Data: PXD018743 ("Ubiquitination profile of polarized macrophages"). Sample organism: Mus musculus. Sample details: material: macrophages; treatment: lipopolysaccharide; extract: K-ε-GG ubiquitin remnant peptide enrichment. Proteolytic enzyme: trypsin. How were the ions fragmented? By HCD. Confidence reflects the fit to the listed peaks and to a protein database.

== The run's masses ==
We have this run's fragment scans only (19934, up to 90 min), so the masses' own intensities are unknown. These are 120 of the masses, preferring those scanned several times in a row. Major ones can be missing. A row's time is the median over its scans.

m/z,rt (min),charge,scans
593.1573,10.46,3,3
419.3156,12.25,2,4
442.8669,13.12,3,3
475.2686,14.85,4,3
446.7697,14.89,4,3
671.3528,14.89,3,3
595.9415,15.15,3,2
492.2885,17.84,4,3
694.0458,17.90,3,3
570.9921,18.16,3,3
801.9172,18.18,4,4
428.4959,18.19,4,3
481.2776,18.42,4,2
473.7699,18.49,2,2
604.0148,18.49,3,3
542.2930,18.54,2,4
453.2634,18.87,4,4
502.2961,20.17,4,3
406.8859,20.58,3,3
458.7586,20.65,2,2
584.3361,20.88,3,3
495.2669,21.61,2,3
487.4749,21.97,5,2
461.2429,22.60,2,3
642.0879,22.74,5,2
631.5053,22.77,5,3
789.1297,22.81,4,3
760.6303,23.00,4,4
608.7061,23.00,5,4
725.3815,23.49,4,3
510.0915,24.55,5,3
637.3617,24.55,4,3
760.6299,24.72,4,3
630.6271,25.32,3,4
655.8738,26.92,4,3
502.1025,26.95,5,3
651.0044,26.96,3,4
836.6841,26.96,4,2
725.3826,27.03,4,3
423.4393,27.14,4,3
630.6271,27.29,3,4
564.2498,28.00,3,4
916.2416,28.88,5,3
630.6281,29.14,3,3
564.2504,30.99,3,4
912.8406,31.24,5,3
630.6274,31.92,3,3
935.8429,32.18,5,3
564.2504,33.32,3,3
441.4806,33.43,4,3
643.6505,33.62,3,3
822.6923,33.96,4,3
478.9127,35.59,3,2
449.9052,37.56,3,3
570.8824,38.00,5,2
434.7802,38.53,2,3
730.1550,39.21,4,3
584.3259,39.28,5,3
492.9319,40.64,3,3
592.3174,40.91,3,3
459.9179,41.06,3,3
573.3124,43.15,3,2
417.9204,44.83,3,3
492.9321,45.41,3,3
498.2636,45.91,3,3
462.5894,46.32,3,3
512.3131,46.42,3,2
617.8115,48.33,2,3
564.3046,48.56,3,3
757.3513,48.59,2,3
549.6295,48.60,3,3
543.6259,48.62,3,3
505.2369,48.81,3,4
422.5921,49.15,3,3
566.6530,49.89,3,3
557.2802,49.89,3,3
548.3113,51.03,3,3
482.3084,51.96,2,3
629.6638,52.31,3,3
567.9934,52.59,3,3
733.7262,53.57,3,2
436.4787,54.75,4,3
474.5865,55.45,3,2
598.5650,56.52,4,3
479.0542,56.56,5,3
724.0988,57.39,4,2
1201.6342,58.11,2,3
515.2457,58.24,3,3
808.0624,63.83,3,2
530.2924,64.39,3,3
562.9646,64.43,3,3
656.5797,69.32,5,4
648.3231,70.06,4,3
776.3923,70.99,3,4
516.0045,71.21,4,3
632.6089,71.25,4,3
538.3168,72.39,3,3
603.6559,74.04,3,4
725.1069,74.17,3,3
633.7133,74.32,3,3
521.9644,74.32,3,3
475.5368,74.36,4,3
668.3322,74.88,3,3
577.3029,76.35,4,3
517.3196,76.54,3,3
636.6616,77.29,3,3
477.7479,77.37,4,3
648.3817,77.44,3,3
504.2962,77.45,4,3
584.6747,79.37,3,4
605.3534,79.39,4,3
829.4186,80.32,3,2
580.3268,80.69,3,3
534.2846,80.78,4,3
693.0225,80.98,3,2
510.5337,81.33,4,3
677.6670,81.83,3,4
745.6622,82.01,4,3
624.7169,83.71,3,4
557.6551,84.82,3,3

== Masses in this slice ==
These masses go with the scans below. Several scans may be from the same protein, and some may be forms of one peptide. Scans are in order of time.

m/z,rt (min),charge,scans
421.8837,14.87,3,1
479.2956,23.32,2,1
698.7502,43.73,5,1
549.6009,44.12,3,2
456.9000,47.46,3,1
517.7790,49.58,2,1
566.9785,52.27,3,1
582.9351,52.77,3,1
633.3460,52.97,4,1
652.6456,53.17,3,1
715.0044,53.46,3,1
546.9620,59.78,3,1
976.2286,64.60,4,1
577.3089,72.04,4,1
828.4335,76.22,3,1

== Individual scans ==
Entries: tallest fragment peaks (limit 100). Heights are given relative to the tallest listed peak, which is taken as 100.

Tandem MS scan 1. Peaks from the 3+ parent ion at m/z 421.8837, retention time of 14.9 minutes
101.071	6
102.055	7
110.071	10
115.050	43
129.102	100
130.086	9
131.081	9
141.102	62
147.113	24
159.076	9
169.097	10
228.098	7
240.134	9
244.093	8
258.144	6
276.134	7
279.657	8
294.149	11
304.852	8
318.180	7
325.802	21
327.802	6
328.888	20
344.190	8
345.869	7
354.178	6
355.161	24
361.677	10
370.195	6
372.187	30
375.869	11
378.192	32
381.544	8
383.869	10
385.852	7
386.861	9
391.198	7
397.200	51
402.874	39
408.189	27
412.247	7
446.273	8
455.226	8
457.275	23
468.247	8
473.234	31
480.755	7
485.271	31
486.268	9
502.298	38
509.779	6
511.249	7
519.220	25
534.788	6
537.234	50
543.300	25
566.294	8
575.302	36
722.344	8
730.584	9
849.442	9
What it could be:
1) KENIK(gg)ENM(ox)K (0.99)
Source protein: Cytosolic phospholipase A2 (Pla2g4a, P47713)
Peak annotations:
mz,ion
102.055,imm E
129.102,y1-H2O
130.086,y1-NH3
147.113,y1
240.134,b2-H2O
258.144,b2
294.149,y2
344.190,a3
354.178,b3-H2O
355.161,b3-NH3
372.187,b3
408.189,y3
457.275,a4
468.247,b4-NH3
473.234,y4-CH4SO
485.271,b4
519.220,y4-H2O
537.234,y4

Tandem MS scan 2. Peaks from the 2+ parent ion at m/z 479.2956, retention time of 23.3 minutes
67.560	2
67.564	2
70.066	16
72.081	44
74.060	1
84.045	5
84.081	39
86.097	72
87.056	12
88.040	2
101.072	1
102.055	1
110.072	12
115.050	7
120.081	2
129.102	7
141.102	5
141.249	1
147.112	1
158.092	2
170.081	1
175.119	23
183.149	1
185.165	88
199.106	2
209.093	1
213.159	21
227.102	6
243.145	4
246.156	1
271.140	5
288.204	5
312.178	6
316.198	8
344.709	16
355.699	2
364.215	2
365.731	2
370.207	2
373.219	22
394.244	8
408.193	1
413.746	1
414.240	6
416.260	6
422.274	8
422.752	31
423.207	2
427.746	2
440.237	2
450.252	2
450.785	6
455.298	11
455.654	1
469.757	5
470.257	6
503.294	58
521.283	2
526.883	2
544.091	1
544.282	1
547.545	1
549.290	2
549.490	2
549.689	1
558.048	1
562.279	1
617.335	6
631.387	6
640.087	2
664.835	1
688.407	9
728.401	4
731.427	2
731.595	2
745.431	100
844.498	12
What it could be:
1) LVK(gg)SQLR (0.95)
Source protein: Ras and Rab interactor 2 (Rin2, Q9D684)
Peak annotations:
mz,ion
72.081,imm V
84.045,imm Q-NH3
86.097,imm L/I
101.072,imm Q
158.092,y1-NH3
175.119,y1
185.165,a2
213.159,b2
243.145,y4-H2O++
288.204,y2
364.215,y5-H2O++
373.219,y5++
413.746,y6-H2O++
414.240,y6-NH3++
416.260,y3
422.752,y6++
455.298,b3
503.294,y4
728.401,y5-NH3
745.431,y5
844.498,y6

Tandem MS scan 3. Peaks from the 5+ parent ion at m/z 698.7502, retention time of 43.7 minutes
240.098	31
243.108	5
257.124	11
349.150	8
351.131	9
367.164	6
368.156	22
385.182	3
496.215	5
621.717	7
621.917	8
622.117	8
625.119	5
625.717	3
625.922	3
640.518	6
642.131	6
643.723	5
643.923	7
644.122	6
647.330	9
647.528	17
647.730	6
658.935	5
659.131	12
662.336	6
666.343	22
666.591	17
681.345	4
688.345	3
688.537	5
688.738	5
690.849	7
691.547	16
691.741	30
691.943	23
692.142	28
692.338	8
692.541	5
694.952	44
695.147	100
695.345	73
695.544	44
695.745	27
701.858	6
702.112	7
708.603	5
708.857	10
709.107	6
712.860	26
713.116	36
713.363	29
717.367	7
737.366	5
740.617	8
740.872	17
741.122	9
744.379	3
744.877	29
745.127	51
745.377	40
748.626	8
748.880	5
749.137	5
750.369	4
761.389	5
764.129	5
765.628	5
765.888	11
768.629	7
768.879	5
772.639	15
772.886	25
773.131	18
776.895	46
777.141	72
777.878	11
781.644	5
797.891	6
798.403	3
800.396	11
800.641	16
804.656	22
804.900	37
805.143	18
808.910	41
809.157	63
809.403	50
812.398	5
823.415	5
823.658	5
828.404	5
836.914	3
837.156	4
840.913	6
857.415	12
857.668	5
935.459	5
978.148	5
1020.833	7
What it could be: no confident match

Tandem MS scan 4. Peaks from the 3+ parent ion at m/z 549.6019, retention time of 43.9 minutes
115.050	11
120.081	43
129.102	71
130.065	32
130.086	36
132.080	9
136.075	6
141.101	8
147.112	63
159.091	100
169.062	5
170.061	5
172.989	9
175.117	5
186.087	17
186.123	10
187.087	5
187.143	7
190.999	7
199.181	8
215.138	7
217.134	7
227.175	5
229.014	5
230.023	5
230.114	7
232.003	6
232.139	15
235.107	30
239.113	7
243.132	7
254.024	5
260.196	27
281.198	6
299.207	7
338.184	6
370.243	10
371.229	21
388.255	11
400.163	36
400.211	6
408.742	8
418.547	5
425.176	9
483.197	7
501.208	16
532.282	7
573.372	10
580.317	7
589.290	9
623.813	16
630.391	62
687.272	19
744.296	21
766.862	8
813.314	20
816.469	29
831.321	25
What it could be:
1) DFHTADGSWK(gg)QLK (0.99)
Source protein: Ras and Rab interactor 2 (Rin2, Q9D684)
Peak annotations:
mz,ion
120.081,imm F
129.102,y1-H2O
130.086,y1-NH3
147.112,y1
159.091,imm W
235.107,a2
239.113,int HT
260.196,y2
370.243,y3-H2O
371.229,y3-NH3
388.255,y3
400.163,b3
408.742,y5++
425.176,int HTAD
483.197,b4-H2O
501.208,b4
630.391,y4
687.272,b6
744.296,b7
813.314,b8-H2O
816.469,y5
831.321,b8

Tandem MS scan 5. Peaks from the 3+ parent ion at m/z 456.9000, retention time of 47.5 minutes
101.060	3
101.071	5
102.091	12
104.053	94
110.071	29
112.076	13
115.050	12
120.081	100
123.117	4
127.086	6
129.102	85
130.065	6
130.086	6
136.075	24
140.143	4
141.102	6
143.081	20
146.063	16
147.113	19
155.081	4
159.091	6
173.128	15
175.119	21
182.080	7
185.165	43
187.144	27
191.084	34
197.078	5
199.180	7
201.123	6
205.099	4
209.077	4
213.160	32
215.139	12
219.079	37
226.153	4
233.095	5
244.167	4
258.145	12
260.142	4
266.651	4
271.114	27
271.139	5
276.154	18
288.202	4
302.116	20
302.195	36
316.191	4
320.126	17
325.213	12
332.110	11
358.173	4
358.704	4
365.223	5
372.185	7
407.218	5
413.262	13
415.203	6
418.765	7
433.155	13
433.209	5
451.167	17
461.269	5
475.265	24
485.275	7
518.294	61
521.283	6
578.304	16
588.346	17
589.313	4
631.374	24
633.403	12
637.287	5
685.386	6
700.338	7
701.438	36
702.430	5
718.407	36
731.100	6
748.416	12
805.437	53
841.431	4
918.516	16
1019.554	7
What it could be:
1) MSMTLSSLK(gg)EK (0.99)
Source protein: Cytosolic phospholipase A2 (Pla2g4a, P47713)
Peak annotations:
mz,ion
104.053,imm M
129.102,y1-H2O
130.065,y2-NH3++
130.086,y1-NH3
147.113,y1
191.084,a2
219.079,b2
258.145,y2-H2O
276.154,y2
302.116,int SMT-H2O
316.191,y4++
320.126,int SMT
332.110,b3-H2O
433.155,b4-H2O
433.209,int SMTL
451.167,b4
518.294,y3
631.374,y4
718.407,y5
805.437,y6
918.516,y7
1019.554,y8

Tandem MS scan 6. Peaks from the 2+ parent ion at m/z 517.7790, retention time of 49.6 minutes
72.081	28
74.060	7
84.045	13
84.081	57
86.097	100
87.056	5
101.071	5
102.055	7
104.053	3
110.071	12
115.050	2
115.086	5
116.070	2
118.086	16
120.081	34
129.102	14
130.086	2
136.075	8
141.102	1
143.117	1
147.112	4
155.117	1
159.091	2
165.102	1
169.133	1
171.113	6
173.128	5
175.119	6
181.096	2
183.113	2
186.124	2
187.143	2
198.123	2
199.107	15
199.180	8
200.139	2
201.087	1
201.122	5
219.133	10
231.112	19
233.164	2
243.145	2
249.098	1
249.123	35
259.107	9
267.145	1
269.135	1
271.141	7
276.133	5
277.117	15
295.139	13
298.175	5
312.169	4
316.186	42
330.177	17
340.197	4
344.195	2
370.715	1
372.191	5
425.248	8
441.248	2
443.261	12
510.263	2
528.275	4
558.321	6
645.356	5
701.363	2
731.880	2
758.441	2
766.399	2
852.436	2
What it could be:
1) EFLSK(gg)PTV (0.99)
Source protein: Cytosolic phospholipase A2 (Pla2g4a, P47713)
Peak annotations:
mz,ion
72.081,imm V
74.060,imm T
84.045,imm E-H2O
86.097,imm L/I
102.055,a1
118.086,y1
120.081,imm F
171.113,int PT-CO
181.096,int PT-H2O
199.107,int PT
201.122,y2-H2O
219.133,y2
249.123,a2
259.107,b2-H2O
277.117,b2
298.175,y3-H2O
316.186,y3
330.177,int SK(gg)
340.197,int K(gg)P
370.715,y6-H2O++
372.191,b3-H2O
425.248,int LSK(gg)-H2O
443.261,int LSK(gg)
528.275,int SK(gg)PT
558.321,y4
645.356,y5
701.363,b5-H2O
758.441,y6

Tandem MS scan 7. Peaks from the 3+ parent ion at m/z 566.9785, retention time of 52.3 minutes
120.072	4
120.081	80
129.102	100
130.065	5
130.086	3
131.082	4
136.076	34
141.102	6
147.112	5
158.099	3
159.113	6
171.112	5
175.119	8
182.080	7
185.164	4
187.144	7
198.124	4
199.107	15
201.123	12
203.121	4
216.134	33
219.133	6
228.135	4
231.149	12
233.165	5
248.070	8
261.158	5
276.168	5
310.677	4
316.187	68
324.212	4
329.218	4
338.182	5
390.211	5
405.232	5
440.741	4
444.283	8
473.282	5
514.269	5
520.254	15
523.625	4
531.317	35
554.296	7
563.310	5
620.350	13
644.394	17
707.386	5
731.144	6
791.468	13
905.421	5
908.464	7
What it could be:
1) KFFNK(gg)EFLSKPTV (0.99)
Source protein: Cytosolic phospholipase A2 (Pla2g4a, P47713)
Peak annotations:
mz,ion
120.081,imm F
171.112,int PT-CO
198.124,int SK-H2O
199.107,int PT
201.123,y2-H2O
203.121,b3-H2O++
216.134,int SK
219.133,y2
233.165,int FL-CO
261.158,int FL
276.168,b2
316.187,y3
329.218,int LSK
390.211,b5++
405.232,b3-H2O
444.283,y4
520.254,b4-NH3
531.317,y5
644.394,y6
791.468,y7
908.464,b6

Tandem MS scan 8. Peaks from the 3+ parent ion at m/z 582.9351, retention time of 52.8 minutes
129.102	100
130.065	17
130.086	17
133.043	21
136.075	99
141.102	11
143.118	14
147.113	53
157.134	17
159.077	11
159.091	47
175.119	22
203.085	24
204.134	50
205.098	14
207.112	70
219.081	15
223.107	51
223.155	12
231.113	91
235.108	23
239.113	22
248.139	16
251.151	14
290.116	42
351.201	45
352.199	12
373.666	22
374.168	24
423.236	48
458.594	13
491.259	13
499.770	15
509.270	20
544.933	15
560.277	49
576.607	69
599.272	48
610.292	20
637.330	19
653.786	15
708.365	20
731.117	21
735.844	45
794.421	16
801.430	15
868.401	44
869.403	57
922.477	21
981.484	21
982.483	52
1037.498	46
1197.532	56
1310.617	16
What it could be:
1) FSMALC(cam)DQEK(gg)TFR (0.99)
Source protein: Cytosolic phospholipase A2 (Pla2g4a, P47713)
Peak annotations:
mz,ion
133.043,imm C(cam)
175.119,y1
207.112,a2
235.108,b2
290.116,int SMA
423.236,y3
491.259,int K(gg)TF
599.272,y8++
653.786,b10-H2O++
794.421,y5
922.477,y6
1037.498,y7
1197.532,y8
1310.617,y9

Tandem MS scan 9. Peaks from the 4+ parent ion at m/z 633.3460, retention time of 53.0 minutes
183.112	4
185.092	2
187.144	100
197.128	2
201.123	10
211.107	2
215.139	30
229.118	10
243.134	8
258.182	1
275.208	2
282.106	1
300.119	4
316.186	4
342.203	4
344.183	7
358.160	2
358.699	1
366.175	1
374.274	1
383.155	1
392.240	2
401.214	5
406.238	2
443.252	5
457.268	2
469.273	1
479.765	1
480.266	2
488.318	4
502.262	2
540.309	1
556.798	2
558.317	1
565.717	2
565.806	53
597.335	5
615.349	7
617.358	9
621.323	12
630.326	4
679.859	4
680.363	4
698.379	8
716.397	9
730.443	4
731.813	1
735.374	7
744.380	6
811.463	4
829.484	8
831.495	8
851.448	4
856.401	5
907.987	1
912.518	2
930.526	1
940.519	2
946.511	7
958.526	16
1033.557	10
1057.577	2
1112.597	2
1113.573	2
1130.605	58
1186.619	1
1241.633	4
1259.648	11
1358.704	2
What it could be: none found

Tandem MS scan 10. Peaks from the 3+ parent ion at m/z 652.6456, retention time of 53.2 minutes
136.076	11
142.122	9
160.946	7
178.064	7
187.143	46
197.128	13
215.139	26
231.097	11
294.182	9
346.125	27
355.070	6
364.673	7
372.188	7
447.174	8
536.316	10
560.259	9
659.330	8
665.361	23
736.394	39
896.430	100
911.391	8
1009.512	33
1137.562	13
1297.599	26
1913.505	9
What it could be:
1) ITTEDVC(cam)QLC(cam)AEK(gg)FK (0.99)
Source protein: Ras and Rab interactor 2 (Rin2, Q9D684)
Peak annotations:
mz,ion
187.143,a2
197.128,b2-H2O
215.139,b2
231.097,int TE
294.182,y2
346.125,int TED
372.188,int EK(gg)
447.174,int TTED
536.316,y3
560.259,b5
659.330,b6
665.361,y4
736.394,y5
896.430,y6
1009.512,y7
1137.562,y8
1297.599,y9

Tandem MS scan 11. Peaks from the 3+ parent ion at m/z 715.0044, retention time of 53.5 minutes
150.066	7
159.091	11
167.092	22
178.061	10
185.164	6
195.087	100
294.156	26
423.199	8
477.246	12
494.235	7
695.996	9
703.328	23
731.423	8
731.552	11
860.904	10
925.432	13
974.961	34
What it could be:
1) GHVEAMLK(gg)DFHTADGSWK (0.90)
Source protein: Ras and Rab interactor 2 (Rin2, Q9D684)
Peak annotations:
mz,ion
159.091,imm W
167.092,a2
195.087,b2
294.156,b3
423.199,b4
477.246,y4
494.235,b5
695.996,y17+++
703.328,y11++
860.904,y14++
925.432,y15++
974.961,y16++

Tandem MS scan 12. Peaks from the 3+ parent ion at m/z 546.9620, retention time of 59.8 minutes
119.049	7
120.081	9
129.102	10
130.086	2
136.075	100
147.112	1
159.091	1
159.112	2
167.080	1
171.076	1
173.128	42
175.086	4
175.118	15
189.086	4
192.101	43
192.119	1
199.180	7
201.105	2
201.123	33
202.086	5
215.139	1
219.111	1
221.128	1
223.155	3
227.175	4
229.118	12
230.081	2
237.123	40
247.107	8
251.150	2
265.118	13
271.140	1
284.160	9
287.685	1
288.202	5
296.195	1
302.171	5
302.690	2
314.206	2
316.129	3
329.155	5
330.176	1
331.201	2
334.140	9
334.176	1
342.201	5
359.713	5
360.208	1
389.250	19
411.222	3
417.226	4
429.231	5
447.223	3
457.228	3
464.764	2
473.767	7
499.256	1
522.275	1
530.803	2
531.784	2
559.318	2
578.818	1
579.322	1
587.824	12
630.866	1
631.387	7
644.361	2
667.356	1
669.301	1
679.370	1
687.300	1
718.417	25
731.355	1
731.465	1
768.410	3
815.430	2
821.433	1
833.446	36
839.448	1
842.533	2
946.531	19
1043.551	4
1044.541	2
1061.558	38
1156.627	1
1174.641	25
What it could be:
1) YTSILDLDSK(gg)TLR (0.99)
Source protein: Guanine nucleotide exchange protein SMCR8 (Smcr8, Q3UMB5)
Peak annotations:
mz,ion
136.075,imm Y
171.076,int TS-H2O
173.128,int SI-CO
175.118,y1
189.086,int TS
199.180,int IL-CO
201.123,int SI
215.139,int TL
227.175,int IL
229.118,int LD
237.123,a2
247.107,b2-H2O
265.118,b2
284.160,int TSI-H2O
288.202,y2
296.195,int SIL-H2O
302.171,int TSI
314.206,int SIL
330.176,int SK(gg)
334.140,b3-H2O
342.201,int ILD
359.713,y5++
389.250,y3
417.226,y6++
429.231,int SILD
447.223,b4-H2O
457.228,int LDLD
464.764,y7-H2O++
473.767,y7++
522.275,y8-H2O++
578.818,y9-H2O++
579.322,y9-H2O++ M+1
587.824,y9++
631.387,y4
644.361,y10++
679.370,y11-NH3++
718.417,y5
815.430,y6-H2O
833.446,y6
946.531,y7
1043.551,y8-H2O
1061.558,y8
1156.627,y9-H2O
1174.641,y9

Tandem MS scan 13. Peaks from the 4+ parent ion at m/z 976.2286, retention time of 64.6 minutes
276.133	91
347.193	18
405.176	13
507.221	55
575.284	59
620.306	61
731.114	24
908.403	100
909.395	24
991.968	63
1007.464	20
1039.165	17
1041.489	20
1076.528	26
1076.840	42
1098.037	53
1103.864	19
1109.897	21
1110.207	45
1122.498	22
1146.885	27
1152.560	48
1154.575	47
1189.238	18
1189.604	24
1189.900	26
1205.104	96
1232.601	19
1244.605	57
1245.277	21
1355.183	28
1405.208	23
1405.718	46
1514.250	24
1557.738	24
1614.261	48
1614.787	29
What it could be:
1) VAFQEVNSGC(cam)TGK(gg)TLLVRPYITTEDVC(cam)QLC(cam)AEK with an M+1 precursor (0.85)
Source protein: Ras and Rab interactor 2 (Rin2, Q9D684)
Peak annotations:
mz,ion
276.133,int FQ
347.193,y3
405.176,int FQE
507.221,y4
575.284,b5
620.306,y5
908.403,y7
991.968,y16++
1007.464,y8
1041.489,y17++
1076.528,y27+++
1098.037,y18++
1122.498,y9
1152.560,y29+++
1154.575,y19++
1205.104,y20++
1405.208,y23++
1405.718,y23++ M+1
1614.261,y27++

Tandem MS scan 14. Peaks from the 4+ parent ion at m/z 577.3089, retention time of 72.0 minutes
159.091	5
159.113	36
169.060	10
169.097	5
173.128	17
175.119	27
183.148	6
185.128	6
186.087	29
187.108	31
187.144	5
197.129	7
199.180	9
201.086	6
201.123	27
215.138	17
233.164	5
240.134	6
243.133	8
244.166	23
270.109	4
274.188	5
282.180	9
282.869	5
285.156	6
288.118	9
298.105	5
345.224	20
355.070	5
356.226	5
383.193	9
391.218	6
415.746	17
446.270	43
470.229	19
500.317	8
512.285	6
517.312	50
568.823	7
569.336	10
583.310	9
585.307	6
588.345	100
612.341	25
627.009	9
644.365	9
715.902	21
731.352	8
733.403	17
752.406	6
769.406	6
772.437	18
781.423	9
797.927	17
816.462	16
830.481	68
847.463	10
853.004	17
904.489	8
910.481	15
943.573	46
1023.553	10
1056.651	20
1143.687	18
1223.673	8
What it could be:
1) ANELANVEK(gg)SIIEHQDLLR (0.99)
Source protein: Guanine nucleotide exchange protein SMCR8 (Smcr8, Q3UMB5)
Peak annotations:
mz,ion
169.060,b2-NH3
175.119,y1
186.087,b2
285.156,int ANV
298.105,b3-NH3
391.218,y6++
512.285,y8++
568.823,y9++
612.341,y10++
627.009,y15+++
644.365,y5
733.403,y11++
769.406,parent+++
781.423,y6
797.927,y12++
847.463,y13++
904.489,y14++
910.481,y7
1023.553,y8
1223.673,y10

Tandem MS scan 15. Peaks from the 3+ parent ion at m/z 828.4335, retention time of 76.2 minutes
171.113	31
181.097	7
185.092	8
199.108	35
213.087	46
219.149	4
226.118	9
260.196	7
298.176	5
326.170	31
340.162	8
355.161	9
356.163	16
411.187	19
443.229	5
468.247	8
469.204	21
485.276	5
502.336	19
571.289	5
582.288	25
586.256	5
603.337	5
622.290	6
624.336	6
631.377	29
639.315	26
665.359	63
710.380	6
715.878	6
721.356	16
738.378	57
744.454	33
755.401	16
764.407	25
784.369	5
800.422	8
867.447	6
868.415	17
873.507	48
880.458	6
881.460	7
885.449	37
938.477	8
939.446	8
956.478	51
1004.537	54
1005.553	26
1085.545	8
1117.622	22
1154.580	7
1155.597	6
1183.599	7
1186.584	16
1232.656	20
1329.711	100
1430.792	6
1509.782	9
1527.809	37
What it could be:
1) NPQELGVFAPTPDLMELEK(gg)IK (0.99)
Source protein: Ras and Rab interactor 2 (Rin2, Q9D684)
Peak annotations:
mz,ion
171.113,int LG
181.097,int PT-H2O
185.092,int PD-CO
199.108,int PT
213.087,int PD
226.118,int PQ
260.196,y2
326.170,int PDL
340.162,b3
355.161,int PQE
411.187,int PTPD
468.247,int PQEL
469.204,b4
485.276,int LEK(gg)
502.336,y3
582.288,b5
586.256,int PDLME
622.290,b6-NH3
624.336,int PQELGV
631.377,y4
639.315,b6
665.359,y10++
710.380,a7
715.878,y11++
721.356,b7-NH3
738.378,b7
744.454,y5
755.401,y12-H2O++
764.407,y12++
867.447,b8-H2O
868.415,b8-NH3
873.507,y6
885.449,b8
938.477,b9-H2O
939.446,b9-NH3
956.478,b9
1004.537,y7
1117.622,y8
1154.580,b11
1232.656,y9
1329.711,y10
1509.782,y12-H2O
1527.809,y12

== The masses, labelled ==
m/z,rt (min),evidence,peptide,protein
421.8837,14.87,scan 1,KENIK(gg)ENM(ox)K,Pla2g4a
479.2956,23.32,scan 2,LVK(gg)SQLR,Rin2
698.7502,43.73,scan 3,not assigned,-
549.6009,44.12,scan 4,DFHTADGSWK(gg)QLK,Rin2
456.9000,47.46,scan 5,MSMTLSSLK(gg)EK,Pla2g4a
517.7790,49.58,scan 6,EFLSK(gg)PTV,Pla2g4a
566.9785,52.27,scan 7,KFFNK(gg)EFLSKPTV,Pla2g4a
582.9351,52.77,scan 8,FSMALC(cam)DQEK(gg)TFR,Pla2g4a
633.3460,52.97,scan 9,not assigned,-
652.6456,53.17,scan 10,ITTEDVC(cam)QLC(cam)AEK(gg)FK,Rin2
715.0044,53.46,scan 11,GHVEAMLK(gg)DFHTADGSWK,Rin2
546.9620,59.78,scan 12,YTSILDLDSK(gg)TLR,Smcr8
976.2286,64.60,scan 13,VAFQEVNSGC(cam)TGK(gg)TLLVRPYITTEDVC(cam)QLC(cam)AEK with an M+1 precursor,Rin2
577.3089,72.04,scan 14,ANELANVEK(gg)SIIEHQDLLR,Smcr8
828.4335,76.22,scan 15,NPQELGVFAPTPDLMELEK(gg)IK,Rin2

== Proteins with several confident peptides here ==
- Scans 1, 5, 6, 7 and 8: 5 peptides of Cytosolic phospholipase A2 (Pla2g4a, P47713). These scans cover residues 146-158, 162-170, 308-318 and 736-748 of its 748 residues.
- Scans 2, 4, 10, 11, 13 and 15: 6 peptides of Ras and Rab interactor 2 (Rin2, Q9D684). These scans cover residues 501-507, 614-634, 644-664 and 802-836 of its 903 residues.
- Scans 12 and 14: 2 peptides of Guanine nucleotide exchange protein SMCR8 (Smcr8, Q3UMB5). These scans cover residues 233-251 and 804-816 of its 935 residues.